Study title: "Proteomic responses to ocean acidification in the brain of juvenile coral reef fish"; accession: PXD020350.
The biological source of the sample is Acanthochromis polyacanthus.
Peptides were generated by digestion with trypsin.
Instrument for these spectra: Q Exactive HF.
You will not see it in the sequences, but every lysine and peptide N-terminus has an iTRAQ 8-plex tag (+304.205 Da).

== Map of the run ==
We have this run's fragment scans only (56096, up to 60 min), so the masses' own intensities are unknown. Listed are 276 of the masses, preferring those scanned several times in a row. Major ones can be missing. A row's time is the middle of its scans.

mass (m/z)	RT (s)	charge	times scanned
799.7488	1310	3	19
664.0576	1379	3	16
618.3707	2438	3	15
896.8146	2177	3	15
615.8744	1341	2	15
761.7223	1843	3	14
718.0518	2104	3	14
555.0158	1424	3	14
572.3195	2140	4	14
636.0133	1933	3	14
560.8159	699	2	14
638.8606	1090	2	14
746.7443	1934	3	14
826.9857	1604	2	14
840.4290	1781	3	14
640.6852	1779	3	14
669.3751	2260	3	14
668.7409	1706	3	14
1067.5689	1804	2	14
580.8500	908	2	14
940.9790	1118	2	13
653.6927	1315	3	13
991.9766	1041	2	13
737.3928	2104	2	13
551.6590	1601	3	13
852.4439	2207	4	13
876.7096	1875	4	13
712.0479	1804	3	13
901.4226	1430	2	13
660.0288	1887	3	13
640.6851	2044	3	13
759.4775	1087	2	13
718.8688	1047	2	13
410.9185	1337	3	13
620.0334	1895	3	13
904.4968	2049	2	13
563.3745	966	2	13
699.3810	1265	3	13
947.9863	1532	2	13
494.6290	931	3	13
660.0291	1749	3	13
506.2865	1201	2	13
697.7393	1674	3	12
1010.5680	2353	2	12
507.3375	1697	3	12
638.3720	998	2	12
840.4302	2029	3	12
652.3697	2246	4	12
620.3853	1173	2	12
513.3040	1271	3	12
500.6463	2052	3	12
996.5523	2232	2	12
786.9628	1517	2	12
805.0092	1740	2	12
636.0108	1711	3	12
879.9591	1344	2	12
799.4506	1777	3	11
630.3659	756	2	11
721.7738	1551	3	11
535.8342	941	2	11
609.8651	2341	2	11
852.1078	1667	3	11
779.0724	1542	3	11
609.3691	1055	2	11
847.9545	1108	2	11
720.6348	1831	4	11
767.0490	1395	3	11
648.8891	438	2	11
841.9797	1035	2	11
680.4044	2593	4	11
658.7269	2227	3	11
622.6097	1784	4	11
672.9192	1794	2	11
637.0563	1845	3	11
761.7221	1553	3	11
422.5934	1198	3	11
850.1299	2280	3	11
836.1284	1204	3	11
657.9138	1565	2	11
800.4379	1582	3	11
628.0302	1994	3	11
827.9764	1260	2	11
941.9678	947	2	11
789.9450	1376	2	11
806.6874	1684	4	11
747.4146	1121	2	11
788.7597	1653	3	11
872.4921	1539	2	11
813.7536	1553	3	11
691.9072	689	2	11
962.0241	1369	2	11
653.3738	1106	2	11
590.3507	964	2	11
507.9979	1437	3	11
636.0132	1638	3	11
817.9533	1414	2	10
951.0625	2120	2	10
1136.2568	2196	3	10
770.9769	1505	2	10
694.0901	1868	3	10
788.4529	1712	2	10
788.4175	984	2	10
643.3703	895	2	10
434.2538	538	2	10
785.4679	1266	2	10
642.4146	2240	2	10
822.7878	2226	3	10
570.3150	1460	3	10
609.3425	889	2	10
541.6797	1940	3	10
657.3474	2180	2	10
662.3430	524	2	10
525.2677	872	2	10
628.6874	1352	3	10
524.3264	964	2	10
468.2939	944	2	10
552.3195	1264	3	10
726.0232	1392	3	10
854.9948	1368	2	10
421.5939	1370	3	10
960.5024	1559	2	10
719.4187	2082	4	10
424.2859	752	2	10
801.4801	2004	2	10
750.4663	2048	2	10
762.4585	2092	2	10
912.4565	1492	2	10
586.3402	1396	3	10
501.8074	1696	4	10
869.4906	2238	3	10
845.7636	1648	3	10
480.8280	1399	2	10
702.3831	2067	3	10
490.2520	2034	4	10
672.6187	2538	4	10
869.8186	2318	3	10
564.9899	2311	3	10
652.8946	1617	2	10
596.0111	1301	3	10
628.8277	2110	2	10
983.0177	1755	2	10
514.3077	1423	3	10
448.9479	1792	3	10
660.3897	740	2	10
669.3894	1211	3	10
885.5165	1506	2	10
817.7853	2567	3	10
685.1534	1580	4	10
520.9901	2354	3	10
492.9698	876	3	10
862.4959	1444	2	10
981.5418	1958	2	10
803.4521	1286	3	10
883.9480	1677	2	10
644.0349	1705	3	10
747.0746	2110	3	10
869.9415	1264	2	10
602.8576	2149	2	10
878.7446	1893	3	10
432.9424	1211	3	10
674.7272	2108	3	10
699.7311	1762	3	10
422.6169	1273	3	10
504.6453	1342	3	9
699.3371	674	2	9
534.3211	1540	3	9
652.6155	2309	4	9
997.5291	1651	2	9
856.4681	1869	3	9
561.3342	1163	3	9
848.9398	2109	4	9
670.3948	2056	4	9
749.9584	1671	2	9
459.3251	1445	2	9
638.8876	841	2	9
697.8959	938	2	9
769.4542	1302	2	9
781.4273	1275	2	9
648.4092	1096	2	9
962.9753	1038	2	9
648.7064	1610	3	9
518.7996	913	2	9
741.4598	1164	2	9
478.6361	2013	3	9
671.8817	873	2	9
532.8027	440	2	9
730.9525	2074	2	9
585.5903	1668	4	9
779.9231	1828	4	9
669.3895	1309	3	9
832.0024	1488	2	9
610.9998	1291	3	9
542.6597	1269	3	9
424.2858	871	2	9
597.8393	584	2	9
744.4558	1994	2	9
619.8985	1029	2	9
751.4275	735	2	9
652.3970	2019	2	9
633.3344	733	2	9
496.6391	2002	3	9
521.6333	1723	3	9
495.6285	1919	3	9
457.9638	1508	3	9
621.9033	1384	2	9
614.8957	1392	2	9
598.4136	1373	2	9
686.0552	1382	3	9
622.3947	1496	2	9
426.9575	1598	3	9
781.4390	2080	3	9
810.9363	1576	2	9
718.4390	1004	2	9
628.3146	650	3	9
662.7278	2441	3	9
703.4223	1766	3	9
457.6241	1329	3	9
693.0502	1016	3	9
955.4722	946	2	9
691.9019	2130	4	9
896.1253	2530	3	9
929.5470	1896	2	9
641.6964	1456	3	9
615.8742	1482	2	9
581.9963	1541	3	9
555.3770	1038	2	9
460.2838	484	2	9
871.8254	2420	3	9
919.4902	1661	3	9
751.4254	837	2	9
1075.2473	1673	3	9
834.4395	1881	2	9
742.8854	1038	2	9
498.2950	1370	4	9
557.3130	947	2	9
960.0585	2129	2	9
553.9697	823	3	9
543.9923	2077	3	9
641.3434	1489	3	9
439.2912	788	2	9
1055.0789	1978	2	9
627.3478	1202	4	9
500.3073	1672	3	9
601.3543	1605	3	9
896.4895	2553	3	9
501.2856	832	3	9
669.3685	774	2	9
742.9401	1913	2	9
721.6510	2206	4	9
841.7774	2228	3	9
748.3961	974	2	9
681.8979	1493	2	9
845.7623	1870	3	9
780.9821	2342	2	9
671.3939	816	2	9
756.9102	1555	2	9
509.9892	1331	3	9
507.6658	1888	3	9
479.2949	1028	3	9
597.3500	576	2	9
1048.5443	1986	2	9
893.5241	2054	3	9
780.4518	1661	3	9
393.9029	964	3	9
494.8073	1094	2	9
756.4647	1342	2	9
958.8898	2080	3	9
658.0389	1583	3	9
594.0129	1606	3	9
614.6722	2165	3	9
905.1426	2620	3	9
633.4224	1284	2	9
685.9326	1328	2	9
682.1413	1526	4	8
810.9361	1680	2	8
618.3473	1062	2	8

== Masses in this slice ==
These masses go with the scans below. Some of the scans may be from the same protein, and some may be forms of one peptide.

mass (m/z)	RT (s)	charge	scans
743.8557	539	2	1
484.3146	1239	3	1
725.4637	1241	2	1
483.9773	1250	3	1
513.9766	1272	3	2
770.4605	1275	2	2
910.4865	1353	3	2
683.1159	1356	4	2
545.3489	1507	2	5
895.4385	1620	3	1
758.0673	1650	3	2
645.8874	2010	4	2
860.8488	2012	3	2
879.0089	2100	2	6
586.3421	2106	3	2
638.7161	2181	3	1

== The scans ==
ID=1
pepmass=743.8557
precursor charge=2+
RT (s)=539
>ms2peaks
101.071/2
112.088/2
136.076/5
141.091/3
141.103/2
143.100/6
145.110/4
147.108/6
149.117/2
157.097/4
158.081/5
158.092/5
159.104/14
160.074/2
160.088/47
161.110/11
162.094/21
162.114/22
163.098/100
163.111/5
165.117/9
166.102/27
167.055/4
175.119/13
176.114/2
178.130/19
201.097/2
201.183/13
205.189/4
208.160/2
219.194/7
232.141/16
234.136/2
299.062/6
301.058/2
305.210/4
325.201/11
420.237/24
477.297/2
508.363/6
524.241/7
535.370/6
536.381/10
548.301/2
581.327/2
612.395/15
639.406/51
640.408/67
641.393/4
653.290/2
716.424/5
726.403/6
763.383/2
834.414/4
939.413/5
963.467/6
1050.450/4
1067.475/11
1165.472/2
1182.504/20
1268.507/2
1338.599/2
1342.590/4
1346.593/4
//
Peak labels:
- 175.119: y1 +R
- 232.141: y2 +G
- 524.241: y4 +YE
- 653.290: y5 +E
- 939.413: y8 +SQA
- 1067.475: y9 +Q
- 420.237: b1 +D
- 548.301: b2 +Q
- 763.383: b4 +SQ
- 834.414: b5 +A
- 963.467: b6 +E
- 158.092: y1-17
- 1050.450: y9-17
- 101.071: Q immonium
- 112.088: R-17 immonium
- 136.076: Y immonium
- 305.210: whole tag
Best candidate: DQSQAEYEGR
Estimated probability: 99%
Also possible: none
Protein: Sorting nexin-30 (A0A3Q1ETV1)

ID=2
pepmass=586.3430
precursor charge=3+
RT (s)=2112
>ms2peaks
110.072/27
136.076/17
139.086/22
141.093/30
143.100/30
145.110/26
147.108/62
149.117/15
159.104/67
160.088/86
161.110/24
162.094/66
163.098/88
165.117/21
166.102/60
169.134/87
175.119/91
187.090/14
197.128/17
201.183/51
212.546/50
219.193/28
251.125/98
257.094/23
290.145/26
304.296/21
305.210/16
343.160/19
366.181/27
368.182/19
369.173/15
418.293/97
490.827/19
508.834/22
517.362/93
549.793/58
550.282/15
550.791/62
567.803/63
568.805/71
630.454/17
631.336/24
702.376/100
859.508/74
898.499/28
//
Peak labels:
- 175.119: y1 +R
- 290.145: y2 +D
- 631.336: y5 +VIE
- 702.376: y6 +A
- 898.499: y8 +PV
- 418.293: b1 +L
- 517.362: b2 +V
- 630.454: b3 +L
- 859.508: b6 +GGD
- 343.160: int. LGGD
- 369.173: int. GDPV
- 305.210: whole tag
Best candidate: LVLGGDPVAVIEDR
Estimated probability: 99%
Also possible: none
Protein: Mannose-6-phosphate isomerase (A0A3Q1H414)

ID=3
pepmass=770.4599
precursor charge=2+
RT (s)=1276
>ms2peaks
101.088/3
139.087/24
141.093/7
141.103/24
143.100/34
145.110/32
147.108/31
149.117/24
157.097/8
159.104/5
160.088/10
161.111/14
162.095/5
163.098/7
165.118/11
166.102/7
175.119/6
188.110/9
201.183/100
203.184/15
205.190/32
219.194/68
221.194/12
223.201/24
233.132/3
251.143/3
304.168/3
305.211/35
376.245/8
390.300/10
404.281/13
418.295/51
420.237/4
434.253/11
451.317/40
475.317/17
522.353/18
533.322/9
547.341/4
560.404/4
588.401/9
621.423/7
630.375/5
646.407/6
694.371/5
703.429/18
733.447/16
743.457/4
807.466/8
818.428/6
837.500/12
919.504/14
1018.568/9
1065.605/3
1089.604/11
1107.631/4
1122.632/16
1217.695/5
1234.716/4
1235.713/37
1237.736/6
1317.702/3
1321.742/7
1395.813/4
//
Peak labels:
- 451.317: y1 +K
- 522.353: y2 +A
- 621.423: y3 +V
- 837.500: y5 +SE
- 1065.605: y7 +LD
- 1122.632: y8 +G
- 418.295: b1 +I
- 475.317: b2 +G
- 588.401: b3 +L
- 703.429: b4 +D
- 919.504: b6 +SE
- 1018.568: b7 +V
- 1089.604: b8 +A
- 733.447: y4-17
- 390.300: a1
- 560.404: a3
- 305.211: whole tag
Best candidate: IGLDSEVAK
Estimated probability: 99%
Also possible: none
Protein: Mannose-6-phosphate isomerase (A0A3Q1H414)

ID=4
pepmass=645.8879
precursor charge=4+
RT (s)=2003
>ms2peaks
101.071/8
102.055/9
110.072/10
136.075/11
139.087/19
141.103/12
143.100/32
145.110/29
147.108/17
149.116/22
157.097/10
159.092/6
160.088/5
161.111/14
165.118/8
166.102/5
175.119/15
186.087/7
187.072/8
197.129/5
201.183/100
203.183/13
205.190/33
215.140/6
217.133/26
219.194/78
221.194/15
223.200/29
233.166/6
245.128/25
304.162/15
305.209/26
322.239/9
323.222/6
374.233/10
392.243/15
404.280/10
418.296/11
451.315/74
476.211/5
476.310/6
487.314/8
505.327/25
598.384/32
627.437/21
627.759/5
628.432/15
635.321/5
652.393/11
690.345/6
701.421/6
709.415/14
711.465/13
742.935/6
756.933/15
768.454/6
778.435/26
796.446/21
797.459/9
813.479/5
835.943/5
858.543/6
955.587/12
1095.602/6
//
Peak labels:
- 451.315: y1 +K
- 598.384: y2 +F
- 711.465: y3 +L
- 858.543: y4 +F
- 955.587: y5 +P
- 404.280: b1 +V
- 476.310: b3(2+) +KD
- 756.933: b8(2+)
- 813.479: b9(2+) +L
- 101.071: Q immonium
- 305.209: whole tag
Best candidate: VKDTFQGQLPFLFK
Estimated probability: 99%
Also possible: none
Protein: Mannose-6-phosphate isomerase (A0A3Q1H414)

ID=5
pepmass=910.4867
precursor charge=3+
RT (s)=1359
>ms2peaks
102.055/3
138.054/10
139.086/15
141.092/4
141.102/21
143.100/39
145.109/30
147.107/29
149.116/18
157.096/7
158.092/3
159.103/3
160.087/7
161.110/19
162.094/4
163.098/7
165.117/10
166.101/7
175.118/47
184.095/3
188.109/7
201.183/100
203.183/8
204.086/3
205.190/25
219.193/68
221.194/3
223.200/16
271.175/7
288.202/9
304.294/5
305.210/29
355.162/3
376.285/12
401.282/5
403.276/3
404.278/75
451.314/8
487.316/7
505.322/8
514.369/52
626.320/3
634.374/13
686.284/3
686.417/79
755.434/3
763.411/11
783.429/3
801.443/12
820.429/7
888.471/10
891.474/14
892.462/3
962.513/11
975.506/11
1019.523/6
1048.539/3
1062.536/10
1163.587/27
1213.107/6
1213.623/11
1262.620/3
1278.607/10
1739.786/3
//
Peak labels:
- 175.118: y1 +R
- 288.202: y2 +L
- 401.282: y3 +L
- 514.369: y4 +L
- 686.417: y6 +GD
- 801.443: y7 +N(deam)
- 888.471: y8 +S
- 975.506: y9 +S
- 1062.536: y10 +S
- 1163.587: y11 +T
- 1278.607: y12 +D
- 1048.539: y18(2+)
- 404.278: b1 +V
- 505.322: b2 +T
- 634.374: b3 +E
- 763.411: b4 +E
- 820.429: b5 +G
- 891.474: b6 +A
- 962.513: b7 +A
- 1019.523: b8 +G
- 158.092: y1-17
- 271.175: y2-17
- 783.429: y7-18
- 487.316: b2-18
- 1213.107: b19-17(2+)
- 376.285: a1
- 102.055: E immonium
- 305.210: whole tag
Best candidate: VTEEGAAGKDTSSSN(deam)GDLLLR
Estimated probability: 99%
Also possible: none
Protein: Mannose-6-phosphate isomerase (A0A3Q1H414)

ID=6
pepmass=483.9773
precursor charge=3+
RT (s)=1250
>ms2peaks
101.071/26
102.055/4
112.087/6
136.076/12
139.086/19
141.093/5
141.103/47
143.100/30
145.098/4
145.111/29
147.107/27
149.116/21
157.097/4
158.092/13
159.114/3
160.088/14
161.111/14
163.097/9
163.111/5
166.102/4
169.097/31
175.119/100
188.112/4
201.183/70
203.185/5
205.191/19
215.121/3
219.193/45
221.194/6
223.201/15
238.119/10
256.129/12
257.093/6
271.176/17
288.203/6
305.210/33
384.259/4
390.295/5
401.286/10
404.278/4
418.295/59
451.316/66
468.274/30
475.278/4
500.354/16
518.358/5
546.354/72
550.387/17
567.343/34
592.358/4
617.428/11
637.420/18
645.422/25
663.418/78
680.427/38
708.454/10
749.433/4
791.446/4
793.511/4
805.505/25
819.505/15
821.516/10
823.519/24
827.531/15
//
Peak labels:
- 451.316: y1 +K
- 550.387: y2 +V
- 637.420: y3 +S
- 708.454: y4 +A
- 805.505: y5 +P
- 418.295: b1 +I
- 546.354: b2 +Q
- 645.422: b3 +V
- 518.358: a2
- 617.428: a3
- 238.119: int. PAS-18
- 256.129: int. PAS
- 101.071: Q immonium
- 305.210: whole tag
Best candidate: IQVPASVK
Estimated probability: 99%
Also possible: none
Protein: Mannose-6-phosphate isomerase (A0A3Q1H414)

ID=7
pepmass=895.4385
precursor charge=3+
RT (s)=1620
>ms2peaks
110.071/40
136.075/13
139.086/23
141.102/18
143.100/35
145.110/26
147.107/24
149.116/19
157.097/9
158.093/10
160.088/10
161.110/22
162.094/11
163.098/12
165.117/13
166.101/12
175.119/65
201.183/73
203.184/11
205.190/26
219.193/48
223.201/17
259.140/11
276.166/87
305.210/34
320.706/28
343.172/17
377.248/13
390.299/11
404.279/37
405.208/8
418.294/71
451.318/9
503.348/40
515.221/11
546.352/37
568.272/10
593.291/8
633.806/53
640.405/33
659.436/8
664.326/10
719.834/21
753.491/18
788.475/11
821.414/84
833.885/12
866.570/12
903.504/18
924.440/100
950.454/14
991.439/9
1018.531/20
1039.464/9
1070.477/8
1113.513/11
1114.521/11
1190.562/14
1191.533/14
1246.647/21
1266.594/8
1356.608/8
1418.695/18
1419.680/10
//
Peak labels:
- 175.119: y1 +R
- 276.166: y2 +T
- 405.208: y3 +E
- 593.291: y5 +ST
- 664.326: y6 +A
- 924.440: y8 +PY
- 1039.464: y9 +D
- 1266.594: y11 +AR
- 633.806: y11(2+)
- 719.834: y13(2+) +GD
- 833.885: y15(2+) +LD
- 418.294: b1 +L
- 546.352: b2 +Q
- 659.436: b3 +L
- 788.475: b4 +E
- 903.504: b5 +D
- 1018.531: b6 +D
- 1246.647: b8 +LD
- 1418.695: b10 +GD
- 158.093: y1-17
- 259.140: y2-17
- 390.299: a1
- 343.172: int. DAR
- 136.075: Y immonium
- 305.210: whole tag
Best candidate: LQLEDDLDGDARDPYASTETR
Estimated probability: 99%
Also possible: none
Protein: Sorting nexin-30 (A0A3Q1ETV1)

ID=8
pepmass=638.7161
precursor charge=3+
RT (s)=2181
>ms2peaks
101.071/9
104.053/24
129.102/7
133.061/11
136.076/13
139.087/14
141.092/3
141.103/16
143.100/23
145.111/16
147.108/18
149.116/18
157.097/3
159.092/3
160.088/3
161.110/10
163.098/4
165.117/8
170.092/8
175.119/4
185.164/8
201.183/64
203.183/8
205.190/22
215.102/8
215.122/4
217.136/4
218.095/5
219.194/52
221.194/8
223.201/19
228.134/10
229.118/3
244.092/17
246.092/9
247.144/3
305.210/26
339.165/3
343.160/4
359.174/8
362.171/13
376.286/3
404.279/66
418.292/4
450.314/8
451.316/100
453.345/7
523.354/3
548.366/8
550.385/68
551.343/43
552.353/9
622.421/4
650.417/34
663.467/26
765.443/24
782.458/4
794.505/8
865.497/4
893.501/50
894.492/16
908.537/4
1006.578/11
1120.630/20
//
Peak labels:
- 451.316: y1 +K
- 550.385: y2 +V
- 663.467: y3 +L
- 794.505: y4 +M
- 908.537: y5 +N
- 404.279: b1 +V
- 551.343: b2 +F
- 650.417: b3 +V
- 765.443: b4 +D
- 893.501: b5 +Q
- 1006.578: b6 +L
- 1120.630: b7 +N
- 376.286: a1
- 523.354: a2
- 622.421: a3
- 215.102: int. VD
- 218.095: int. NM-28
- 228.134: int. LN
- 244.092: int. DQ
- 246.092: int. NM
- 247.144: int. FV
- 343.160: int. VDQ
- 359.174: int. LNM
- 362.171: int. FVD
- 101.071: Q immonium
- 104.053: M immonium
- 305.210: whole tag
Best candidate: VFVDQLNMLVK
Estimated probability: 99%
Also possible: none
Protein: Mannose-6-phosphate isomerase (A0A3Q1H414)

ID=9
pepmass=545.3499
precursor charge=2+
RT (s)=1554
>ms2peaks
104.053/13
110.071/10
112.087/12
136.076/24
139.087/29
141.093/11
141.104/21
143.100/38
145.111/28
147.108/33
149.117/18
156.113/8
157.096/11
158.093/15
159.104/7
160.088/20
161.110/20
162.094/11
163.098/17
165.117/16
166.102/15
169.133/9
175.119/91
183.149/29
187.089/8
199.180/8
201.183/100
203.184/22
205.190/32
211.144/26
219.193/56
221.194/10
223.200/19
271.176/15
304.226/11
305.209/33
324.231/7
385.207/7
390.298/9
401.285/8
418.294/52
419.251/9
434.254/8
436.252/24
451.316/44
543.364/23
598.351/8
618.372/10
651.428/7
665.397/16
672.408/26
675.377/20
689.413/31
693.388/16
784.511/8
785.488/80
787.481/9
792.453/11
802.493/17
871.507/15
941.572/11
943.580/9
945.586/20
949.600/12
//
Peak labels:
- 175.119: y1 +R
- 401.285: y3 +IL
- 543.364: y5 +AA
- 672.408: y6 +E
- 418.294: b1 +L
- 618.372: b3 +EA
- 689.413: b4 +A
- 802.493: b5 +I
- 158.093: y1-17
- 271.176: y2-17
- 390.298: a1
- 385.207: int. EAAI
- 112.087: R-17 immonium
- 305.209: whole tag
Best candidate: LEAAILR
Estimated probability: 85%
Also possible: none
Protein: Sorting nexin-30 (A0A3Q1ETV1)

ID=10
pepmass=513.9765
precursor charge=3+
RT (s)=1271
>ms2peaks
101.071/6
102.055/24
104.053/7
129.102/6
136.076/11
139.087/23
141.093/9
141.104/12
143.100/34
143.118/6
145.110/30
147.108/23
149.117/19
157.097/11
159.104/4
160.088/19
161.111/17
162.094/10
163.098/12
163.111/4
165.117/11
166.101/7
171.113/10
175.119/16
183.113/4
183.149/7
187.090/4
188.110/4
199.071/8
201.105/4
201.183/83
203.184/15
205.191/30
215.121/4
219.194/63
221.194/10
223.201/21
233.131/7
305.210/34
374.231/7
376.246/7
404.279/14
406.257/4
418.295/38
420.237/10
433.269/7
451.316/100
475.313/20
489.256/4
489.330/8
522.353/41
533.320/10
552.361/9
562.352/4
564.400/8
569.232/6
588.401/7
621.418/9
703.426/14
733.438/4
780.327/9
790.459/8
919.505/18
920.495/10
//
The same neutral mass as scan 3, at another charge and at about the same time. Recurring here: scan 3's b1, b2, b3, b4, b6, y1, y2 and y3.
Peak labels:
- 451.316: y1 +K
- 522.353: y2 +A
- 621.418: y3 +V
- 418.295: b1 +I
- 475.313: b2 +G
- 588.401: b3 +L
- 703.426: b4 +D
- 790.459: b5 +S
- 919.505: b6 +E
- 733.438: y4-17
- 102.055: E immonium
- 305.210: whole tag
Best candidate: IGLDSEVAK
Estimated probability: 99%
Also possible: none
Protein: Mannose-6-phosphate isomerase (A0A3Q1H414)

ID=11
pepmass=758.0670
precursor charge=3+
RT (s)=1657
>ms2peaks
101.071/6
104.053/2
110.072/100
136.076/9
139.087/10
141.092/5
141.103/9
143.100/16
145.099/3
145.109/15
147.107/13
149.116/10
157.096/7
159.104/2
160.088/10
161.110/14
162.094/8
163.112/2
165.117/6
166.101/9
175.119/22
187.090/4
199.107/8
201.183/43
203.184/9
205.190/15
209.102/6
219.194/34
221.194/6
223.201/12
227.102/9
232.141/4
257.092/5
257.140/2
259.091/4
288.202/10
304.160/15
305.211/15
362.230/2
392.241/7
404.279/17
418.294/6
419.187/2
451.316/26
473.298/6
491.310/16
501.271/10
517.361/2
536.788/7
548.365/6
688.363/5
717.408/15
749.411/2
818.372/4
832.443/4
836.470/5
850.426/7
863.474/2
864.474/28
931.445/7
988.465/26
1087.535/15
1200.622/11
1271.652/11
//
Peak labels:
- 175.119: y1 +R
- 288.202: y2 +L
- 688.363: y6
- 931.445: y8 +NE
- 988.465: y9 +G
- 1087.535: y10 +V
- 1200.622: y11 +L
- 1271.652: y12 +A
- 392.241: b1 +S
- 491.310: b2 +V
- 717.408: b4 +PE
- 864.474: b5 +F
- 501.271: b6(2+) +H
- 536.788: b7(2+) +A
- 473.298: b2-18
- 157.096: int. VG
- 199.107: int. PE-28
- 209.102: int. HA
- 227.102: int. PE
- 259.091: int. EE
- 110.072: H immonium
- 305.211: whole tag
Best candidate: SVPEFHALVGNEAAEELR
Estimated probability: 99%
Also possible: none
Protein: Mannose-6-phosphate isomerase (A0A3Q1H414)

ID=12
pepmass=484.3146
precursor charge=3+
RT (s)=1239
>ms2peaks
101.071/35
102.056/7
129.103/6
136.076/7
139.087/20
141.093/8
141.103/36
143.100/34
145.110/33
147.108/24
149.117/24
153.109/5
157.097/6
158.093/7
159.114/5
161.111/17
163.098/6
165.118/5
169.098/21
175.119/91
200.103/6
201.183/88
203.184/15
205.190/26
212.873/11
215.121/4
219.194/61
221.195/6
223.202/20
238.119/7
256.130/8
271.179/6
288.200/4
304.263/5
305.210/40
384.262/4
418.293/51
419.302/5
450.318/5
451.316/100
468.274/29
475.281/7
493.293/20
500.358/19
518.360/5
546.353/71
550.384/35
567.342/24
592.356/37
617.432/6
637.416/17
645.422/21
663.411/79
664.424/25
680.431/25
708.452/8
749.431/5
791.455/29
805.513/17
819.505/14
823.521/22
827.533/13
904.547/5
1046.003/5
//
Peak labels:
- 451.316: y1 +K
- 550.384: y2 +V
- 637.416: y3 +S
- 708.452: y4 +A
- 805.513: y5 +P
- 418.293: b1 +I
- 546.353: b2 +Q
- 645.422: b3 +V
- 518.360: a2
- 617.432: a3
- 238.119: int. PAS-18
- 256.130: int. PAS
- 101.071: Q immonium
- 305.210: whole tag
Best candidate: IQVPASVK with an M+1 precursor
Estimated probability: 99%
Also possible: none
Protein: Mannose-6-phosphate isomerase (A0A3Q1H414)

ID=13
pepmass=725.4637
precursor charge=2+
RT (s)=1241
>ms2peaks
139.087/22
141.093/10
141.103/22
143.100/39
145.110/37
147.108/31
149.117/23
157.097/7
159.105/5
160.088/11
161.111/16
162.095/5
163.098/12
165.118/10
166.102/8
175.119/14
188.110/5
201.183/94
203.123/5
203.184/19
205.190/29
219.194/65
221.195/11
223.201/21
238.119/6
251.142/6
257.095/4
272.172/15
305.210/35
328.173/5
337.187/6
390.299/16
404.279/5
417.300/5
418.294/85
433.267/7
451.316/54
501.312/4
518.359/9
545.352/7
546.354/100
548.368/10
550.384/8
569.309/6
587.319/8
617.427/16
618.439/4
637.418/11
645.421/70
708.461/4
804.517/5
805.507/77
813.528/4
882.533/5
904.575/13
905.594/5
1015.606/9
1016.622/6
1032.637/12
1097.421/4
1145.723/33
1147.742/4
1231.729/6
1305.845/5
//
Same neutral mass as scan 6, in a different charge state and at about the same time. Recurring here: that scan's b1, b2, b3, y1, y2, y3, y4 and y5.
Peak labels:
- 451.316: y1 +K
- 550.384: y2 +V
- 637.418: y3 +S
- 708.461: y4 +A
- 805.507: y5 +P
- 904.575: y6 +V
- 1032.637: y7 +Q
- 418.294: b1 +I
- 546.354: b2 +Q
- 645.421: b3 +V
- 1015.606: y7-17
- 882.533: b6-18
- 390.299: a1
- 518.359: a2
- 617.427: a3
- 305.210: whole tag
Best candidate: IQVPASVK
Estimated probability: 99%
Also possible: none
Protein: Mannose-6-phosphate isomerase (A0A3Q1H414)

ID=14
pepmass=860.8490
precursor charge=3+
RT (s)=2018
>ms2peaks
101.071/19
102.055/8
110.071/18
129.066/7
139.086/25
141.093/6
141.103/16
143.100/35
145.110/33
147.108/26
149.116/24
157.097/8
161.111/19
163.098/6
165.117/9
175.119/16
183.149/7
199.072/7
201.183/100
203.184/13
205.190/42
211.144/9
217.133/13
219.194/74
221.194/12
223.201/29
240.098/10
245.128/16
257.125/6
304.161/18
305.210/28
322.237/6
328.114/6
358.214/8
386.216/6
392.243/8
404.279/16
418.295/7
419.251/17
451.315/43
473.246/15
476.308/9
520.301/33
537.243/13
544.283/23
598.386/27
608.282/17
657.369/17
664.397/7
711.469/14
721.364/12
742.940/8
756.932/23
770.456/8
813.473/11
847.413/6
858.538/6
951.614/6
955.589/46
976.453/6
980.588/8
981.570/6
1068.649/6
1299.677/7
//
Same neutral mass as scan 4, in a different charge state and at about the same time. Shared peaks include scan 4's b3(2+), b8(2+), b9(2+), y1, y2, y3, y4 and y5.
Peak labels:
- 451.315: y1 +K
- 598.386: y2 +F
- 711.469: y3 +L
- 858.538: y4 +F
- 955.589: y5 +P
- 404.279: b1 +V
- 951.614: b3 +KD
- 476.308: b3(2+)
- 664.397: b6(2+) +TFQ
- 756.932: b8(2+) +GQ
- 813.473: b9(2+) +L
- 101.071: Q immonium
- 305.210: whole tag
Best candidate: VKDTFQGQLPFLFK
Estimated probability: 99%
Also possible: none
Protein: Mannose-6-phosphate isomerase (A0A3Q1H414)

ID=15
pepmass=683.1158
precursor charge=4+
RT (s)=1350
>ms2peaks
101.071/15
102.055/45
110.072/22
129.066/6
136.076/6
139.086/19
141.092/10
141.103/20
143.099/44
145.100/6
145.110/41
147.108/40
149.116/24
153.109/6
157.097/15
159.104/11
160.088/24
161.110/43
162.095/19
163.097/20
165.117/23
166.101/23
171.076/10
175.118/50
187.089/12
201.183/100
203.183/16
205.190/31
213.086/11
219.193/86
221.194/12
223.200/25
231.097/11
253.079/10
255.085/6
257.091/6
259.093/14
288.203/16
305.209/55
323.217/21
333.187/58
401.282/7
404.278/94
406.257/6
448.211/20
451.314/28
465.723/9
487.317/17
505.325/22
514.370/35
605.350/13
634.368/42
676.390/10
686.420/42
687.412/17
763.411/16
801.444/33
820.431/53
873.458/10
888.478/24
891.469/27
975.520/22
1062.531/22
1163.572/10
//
The same neutral mass as scan 5, at another charge and at about the same time. Recurring here: scan 5's y3, y4, y6, y7, y8, y9, y10 and y11.
Peak labels:
- 175.118: y1 +R
- 288.203: y2 +L
- 401.282: y3 +L
- 514.370: y4 +L
- 686.420: y6 +GD
- 801.444: y7 +N(deam)
- 888.478: y8 +S
- 975.520: y9 +S
- 1062.531: y10 +S
- 1163.572: y11 +T
- 404.278: b1 +V
- 505.325: b2 +T
- 634.368: b3 +E
- 763.411: b4 +E
- 820.431: b5 +G
- 891.469: b6 +A
- 487.317: b2-18
- 873.458: b6-18
- 605.350: int. GKD
- 676.390: int. AGKD
- 102.055: E immonium
- 305.209: whole tag
Best candidate: VTEEGAAGKDTSSSN(deam)GDLLLR
Estimated probability: 98%
Also possible: none
Protein: Mannose-6-phosphate isomerase (A0A3Q1H414)

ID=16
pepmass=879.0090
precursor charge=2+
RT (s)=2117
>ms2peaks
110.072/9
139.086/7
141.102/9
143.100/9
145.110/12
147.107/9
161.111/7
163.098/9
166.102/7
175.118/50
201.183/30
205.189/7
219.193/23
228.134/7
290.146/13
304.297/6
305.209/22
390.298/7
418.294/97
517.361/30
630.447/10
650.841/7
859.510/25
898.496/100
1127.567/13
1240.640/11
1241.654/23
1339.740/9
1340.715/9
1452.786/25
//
The same neutral mass as scan 2, in a different charge state and at about the same time. Recurring here: that scan's b1, b2, b3, b6, y1, y2 and y8.
Peak labels:
- 175.118: y1 +R
- 290.146: y2 +D
- 898.496: y8
- 1127.567: y11 +GGD
- 1240.640: y12 +L
- 1339.740: y13 +V
- 418.294: b1 +L
- 517.361: b2 +V
- 630.447: b3 +L
- 859.510: b6 +GGD
- 390.298: a1
- 228.134: int. LGG
- 305.209: whole tag
Best candidate: LVLGGDPVAVIEDR
Estimated probability: 90%
Also possible: none
Protein: Mannose-6-phosphate isomerase (A0A3Q1H414)

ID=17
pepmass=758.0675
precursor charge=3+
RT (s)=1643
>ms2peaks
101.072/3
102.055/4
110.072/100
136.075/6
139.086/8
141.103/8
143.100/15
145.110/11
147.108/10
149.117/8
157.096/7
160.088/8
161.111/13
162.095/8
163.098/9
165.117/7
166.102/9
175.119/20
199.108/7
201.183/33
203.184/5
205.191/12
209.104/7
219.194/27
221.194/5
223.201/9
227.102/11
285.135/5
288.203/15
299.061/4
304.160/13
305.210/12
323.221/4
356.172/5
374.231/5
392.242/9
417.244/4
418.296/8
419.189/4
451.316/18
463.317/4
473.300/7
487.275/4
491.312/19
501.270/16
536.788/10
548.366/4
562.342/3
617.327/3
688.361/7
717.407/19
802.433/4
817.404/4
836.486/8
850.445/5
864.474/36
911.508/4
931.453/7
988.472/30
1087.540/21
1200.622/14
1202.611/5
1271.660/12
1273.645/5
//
The same precursor as scan 11 and at about the same time. The peaks in common include that scan's y1, y2, y6, y8, y9, y10, y11 and y12.
Peak labels:
- 175.119: y1 +R
- 288.203: y2 +L
- 417.244: y3 +E
- 617.327: y5 +AE
- 688.361: y6 +A
- 817.404: y7 +E
- 931.453: y8 +N
- 988.472: y9 +G
- 1087.540: y10 +V
- 1200.622: y11 +L
- 1271.660: y12 +A
- 392.242: b1 +S
- 491.312: b2 +V
- 717.407: b4 +PE
- 864.474: b5 +F
- 501.270: b6(2+) +H
- 536.788: b7(2+) +A
- 473.300: b2-18
- 463.317: a2
- 836.486: a5
- 157.096: int. VG
- 199.108: int. PE-28
- 209.104: int. HA
- 227.102: int. PE
- 285.135: int. FH
- 356.172: int. FHA
- 102.055: E immonium
- 110.072: H immonium
- 305.210: whole tag
Best candidate: SVPEFHALVGNEAAEELR
Estimated probability: 99%
Also possible: none
Protein: Mannose-6-phosphate isomerase (A0A3Q1H414)

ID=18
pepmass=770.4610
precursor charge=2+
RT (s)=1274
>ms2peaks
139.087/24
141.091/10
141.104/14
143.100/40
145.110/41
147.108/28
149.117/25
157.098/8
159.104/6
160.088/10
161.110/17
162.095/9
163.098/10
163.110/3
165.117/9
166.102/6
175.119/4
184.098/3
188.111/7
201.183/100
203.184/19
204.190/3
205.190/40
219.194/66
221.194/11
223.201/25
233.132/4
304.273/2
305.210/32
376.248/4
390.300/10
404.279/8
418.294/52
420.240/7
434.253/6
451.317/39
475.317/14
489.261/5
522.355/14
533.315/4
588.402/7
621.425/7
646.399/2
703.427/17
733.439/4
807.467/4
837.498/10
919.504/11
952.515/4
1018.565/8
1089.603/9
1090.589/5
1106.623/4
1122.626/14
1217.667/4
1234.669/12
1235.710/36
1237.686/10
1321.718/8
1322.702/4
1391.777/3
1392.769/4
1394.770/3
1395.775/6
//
The same neutral mass as scan 10, at another charge and at about the same time. Recurring here: scan 10's b1, b2, b3, b4, b6, y1, y2 and y3.
Peak labels:
- 451.317: y1 +K
- 522.355: y2 +A
- 621.425: y3 +V
- 837.498: y5 +SE
- 952.515: y6 +D
- 533.315: y7(2+) +L
- 1122.626: y8 +G
- 418.294: b1 +I
- 475.317: b2 +G
- 588.402: b3 +L
- 703.427: b4 +D
- 919.504: b6 +SE
- 1018.565: b7 +V
- 1089.603: b8 +A
- 733.439: y4-17
- 390.300: a1
- 305.210: whole tag
Best candidate: IGLDSEVAK
Estimated probability: 99%
Also possible: none
Protein: Mannose-6-phosphate isomerase (A0A3Q1H414)

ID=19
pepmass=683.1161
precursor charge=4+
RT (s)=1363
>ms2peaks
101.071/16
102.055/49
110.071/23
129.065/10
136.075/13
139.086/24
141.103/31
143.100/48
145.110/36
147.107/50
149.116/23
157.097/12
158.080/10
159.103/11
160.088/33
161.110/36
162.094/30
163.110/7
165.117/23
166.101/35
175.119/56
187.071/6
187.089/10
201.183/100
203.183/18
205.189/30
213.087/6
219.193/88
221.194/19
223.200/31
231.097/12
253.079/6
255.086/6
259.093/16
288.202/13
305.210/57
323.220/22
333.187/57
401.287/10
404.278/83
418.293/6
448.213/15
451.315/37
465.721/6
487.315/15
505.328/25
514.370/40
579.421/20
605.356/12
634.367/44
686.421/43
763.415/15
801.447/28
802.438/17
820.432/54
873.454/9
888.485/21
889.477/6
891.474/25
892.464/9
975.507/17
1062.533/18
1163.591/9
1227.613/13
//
Same precursor as scan 15 and at about the same time. The peaks in common include that scan's y3, y4, y6, y7, y8, y9, y10 and y11.
Peak labels:
- 175.119: y1 +R
- 288.202: y2 +L
- 401.287: y3 +L
- 514.370: y4 +L
- 686.421: y6 +GD
- 801.447: y7 +N(deam)
- 888.485: y8 +S
- 975.507: y9 +S
- 1062.533: y10 +S
- 1163.591: y11 +T
- 404.278: b1 +V
- 505.328: b2 +T
- 634.367: b3 +E
- 763.415: b4 +E
- 820.432: b5 +G
- 891.474: b6 +A
- 487.315: b2-18
- 873.454: b6-18
- 605.356: int. GKD
- 102.055: E immonium
- 305.210: whole tag
Best candidate: VTEEGAAGKDTSSSN(deam)GDLLLR
Estimated probability: 99%
Also possible: none
Protein: Mannose-6-phosphate isomerase (A0A3Q1H414)

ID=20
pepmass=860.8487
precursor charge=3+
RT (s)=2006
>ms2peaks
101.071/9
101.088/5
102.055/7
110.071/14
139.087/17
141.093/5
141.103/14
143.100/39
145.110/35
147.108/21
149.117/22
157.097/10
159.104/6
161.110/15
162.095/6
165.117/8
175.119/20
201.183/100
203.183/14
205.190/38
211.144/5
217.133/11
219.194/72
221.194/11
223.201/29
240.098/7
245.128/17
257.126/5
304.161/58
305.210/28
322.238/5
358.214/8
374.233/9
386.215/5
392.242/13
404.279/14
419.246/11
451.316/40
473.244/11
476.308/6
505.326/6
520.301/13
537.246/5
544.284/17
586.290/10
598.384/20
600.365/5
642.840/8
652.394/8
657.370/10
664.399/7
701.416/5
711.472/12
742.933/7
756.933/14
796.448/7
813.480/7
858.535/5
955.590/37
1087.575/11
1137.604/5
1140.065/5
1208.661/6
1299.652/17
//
The same precursor as scan 14 and at about the same time. Shared peaks include scan 14's b6(2+), b8(2+), b9(2+), y1, y2, y3, y4 and y5.
Peak labels:
- 451.316: y1 +K
- 598.384: y2 +F
- 711.472: y3 +L
- 858.535: y4 +F
- 955.590: y5 +P
- 404.279: b1 +V
- 476.308: b3(2+) +KD
- 600.365: b5(2+) +TF
- 664.399: b6(2+) +Q
- 756.933: b8(2+) +GQ
- 813.480: b9(2+) +L
- 101.071: Q immonium
- 305.210: whole tag
Best candidate: VKDTFQGQLPFLFK
Estimated probability: 99%
Also possible: none
Protein: Mannose-6-phosphate isomerase (A0A3Q1H414)

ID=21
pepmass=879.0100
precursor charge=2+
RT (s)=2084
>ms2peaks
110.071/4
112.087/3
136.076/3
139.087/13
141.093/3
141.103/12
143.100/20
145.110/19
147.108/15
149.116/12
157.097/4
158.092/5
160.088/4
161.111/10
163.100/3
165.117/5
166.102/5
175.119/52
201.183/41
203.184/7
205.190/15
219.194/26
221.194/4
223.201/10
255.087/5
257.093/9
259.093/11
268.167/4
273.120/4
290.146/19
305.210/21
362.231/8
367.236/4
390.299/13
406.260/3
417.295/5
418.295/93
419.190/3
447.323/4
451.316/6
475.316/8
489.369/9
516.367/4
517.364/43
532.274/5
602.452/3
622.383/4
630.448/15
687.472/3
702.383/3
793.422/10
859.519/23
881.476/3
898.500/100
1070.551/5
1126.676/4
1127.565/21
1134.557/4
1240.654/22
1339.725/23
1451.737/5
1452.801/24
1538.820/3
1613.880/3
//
Same neutral mass as scan 2, at another charge and at about the same time. Recurring here: that scan's b1, b2, b3, b6, y1, y2, y6 and y8.
Peak labels:
- 175.119: y1 +R
- 290.146: y2 +D
- 419.190: y3 +E
- 532.274: y4 +I
- 702.383: y6 +AV
- 898.500: y8 +PV
- 1070.551: y10 +GD
- 1127.565: y11 +G
- 1240.654: y12 +L
- 1339.725: y13 +V
- 418.295: b1 +L
- 517.364: b2 +V
- 630.448: b3 +L
- 687.472: b4 +G
- 859.519: b6 +GD
- 1126.676: b9 +PVA
- 158.092: y1-17
- 273.120: y2-17
- 881.476: y8-17
- 390.299: a1
- 489.369: a2
- 602.452: a3
- 268.167: int. PVA
- 367.236: int. PVAV
- 112.087: R-17 immonium
Best candidate: LVLGGDPVAVIEDR
Estimated probability: 99%
Also possible: none
Protein: Mannose-6-phosphate isomerase (A0A3Q1H414)

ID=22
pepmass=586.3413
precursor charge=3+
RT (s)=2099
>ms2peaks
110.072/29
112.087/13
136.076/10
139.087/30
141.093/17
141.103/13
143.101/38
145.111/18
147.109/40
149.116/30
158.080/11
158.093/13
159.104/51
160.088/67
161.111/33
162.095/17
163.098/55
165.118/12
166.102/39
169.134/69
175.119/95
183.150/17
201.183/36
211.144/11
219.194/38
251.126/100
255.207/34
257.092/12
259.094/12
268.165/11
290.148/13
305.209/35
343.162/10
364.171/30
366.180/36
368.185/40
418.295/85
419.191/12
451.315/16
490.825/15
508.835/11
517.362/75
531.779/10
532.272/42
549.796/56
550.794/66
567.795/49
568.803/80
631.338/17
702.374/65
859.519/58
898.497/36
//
Same neutral mass as scan 16, in a different charge state and at about the same time. The peaks in common include that scan's b1, b2, b6, y1, y2 and y8.
Peak labels:
- 175.119: y1 +R
- 290.148: y2 +D
- 419.191: y3 +E
- 532.272: y4 +I
- 631.338: y5 +V
- 702.374: y6 +A
- 898.497: y8 +PV
- 418.295: b1 +L
- 517.362: b2 +V
- 859.519: b6
- 158.093: y1-17
- 268.165: int. PVA
- 343.162: int. LGGD
- 112.087: R-17 immonium
Best candidate: LVLGGDPVAVIEDR
Estimated probability: 99%
Also possible: none
Protein: Mannose-6-phosphate isomerase (A0A3Q1H414)

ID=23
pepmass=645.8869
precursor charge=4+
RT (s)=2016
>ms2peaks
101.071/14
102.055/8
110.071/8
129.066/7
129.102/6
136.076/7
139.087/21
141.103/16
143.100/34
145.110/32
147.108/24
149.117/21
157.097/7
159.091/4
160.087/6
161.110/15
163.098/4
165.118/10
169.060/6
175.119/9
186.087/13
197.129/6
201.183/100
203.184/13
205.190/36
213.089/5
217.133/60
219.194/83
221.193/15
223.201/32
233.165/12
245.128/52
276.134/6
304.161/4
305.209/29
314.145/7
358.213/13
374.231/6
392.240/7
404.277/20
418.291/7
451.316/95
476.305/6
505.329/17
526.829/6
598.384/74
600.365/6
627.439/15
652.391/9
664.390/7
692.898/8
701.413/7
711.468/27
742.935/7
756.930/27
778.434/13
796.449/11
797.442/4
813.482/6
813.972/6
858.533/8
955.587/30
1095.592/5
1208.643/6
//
Same precursor as scan 4 and at about the same time. Shared peaks include scan 4's b3(2+), b8(2+), b9(2+), y1, y2, y3, y4 and y5.
Peak labels:
- 451.316: y1 +K
- 598.384: y2 +F
- 711.468: y3 +L
- 858.533: y4 +F
- 955.587: y5 +P
- 404.277: b1 +V
- 476.305: b3(2+) +KD
- 526.829: b4(2+) +T
- 600.365: b5(2+) +F
- 664.390: b6(2+) +Q
- 692.898: b7(2+) +G
- 756.930: b8(2+) +Q
- 813.482: b9(2+) +L
- 314.145: int. QGQ
- 358.213: int. LPF
- 796.449: int. KDTF
- 101.071: Q immonium
- 305.209: whole tag
Best candidate: VKDTFQGQLPFLFK
Estimated probability: 99%
Also possible: none
Protein: Mannose-6-phosphate isomerase (A0A3Q1H414)

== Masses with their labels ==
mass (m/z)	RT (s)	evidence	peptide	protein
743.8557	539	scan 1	DQSQAEYEGR	Sorting nexin-30 (A0A3Q1ETV1)
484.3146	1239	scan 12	IQVPASVK with an M+1 precursor	Mannose-6-phosphate isomerase (A0A3Q1H414)
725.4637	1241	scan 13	IQVPASVK	Mannose-6-phosphate isomerase (A0A3Q1H414)
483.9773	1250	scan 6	IQVPASVK	Mannose-6-phosphate isomerase (A0A3Q1H414)
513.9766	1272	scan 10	IGLDSEVAK	Mannose-6-phosphate isomerase (A0A3Q1H414)
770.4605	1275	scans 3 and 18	IGLDSEVAK	Mannose-6-phosphate isomerase (A0A3Q1H414)
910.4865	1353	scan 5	VTEEGAAGKDTSSSN(deam)GDLLLR	Mannose-6-phosphate isomerase (A0A3Q1H414)
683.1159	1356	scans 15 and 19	VTEEGAAGKDTSSSN(deam)GDLLLR	Mannose-6-phosphate isomerase (A0A3Q1H414)
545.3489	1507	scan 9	LEAAILR	Sorting nexin-30 (A0A3Q1ETV1)
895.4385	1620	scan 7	LQLEDDLDGDARDPYASTETR	Sorting nexin-30 (A0A3Q1ETV1)
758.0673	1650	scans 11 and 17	SVPEFHALVGNEAAEELR	Mannose-6-phosphate isomerase (A0A3Q1H414)
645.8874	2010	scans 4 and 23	VKDTFQGQLPFLFK	Mannose-6-phosphate isomerase (A0A3Q1H414)
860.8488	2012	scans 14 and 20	VKDTFQGQLPFLFK	Mannose-6-phosphate isomerase (A0A3Q1H414)
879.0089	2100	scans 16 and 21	LVLGGDPVAVIEDR	Mannose-6-phosphate isomerase (A0A3Q1H414)
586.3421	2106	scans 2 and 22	LVLGGDPVAVIEDR	Mannose-6-phosphate isomerase (A0A3Q1H414)
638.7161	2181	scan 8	VFVDQLNMLVK	Mannose-6-phosphate isomerase (A0A3Q1H414)

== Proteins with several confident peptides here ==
- Scans 1, 7 and 9: 3 peptides of Sorting nexin-30 (A0A3Q1ETV1). These scans cover residues 70-90 and 344-360 of its 443 residues.
- Scans 2, 3, 4, 5, 6, 8, 10, 11, 12, 13, 14, 15, 16, 17, 18, 19, 20, 21, 22 and 23: 7 peptides of Mannose-6-phosphate isomerase (A0A3Q1H414). These scans cover residues 21-43, 86-99, 163-180, 207-217, 219-239 and 349-356 of its 422 residues.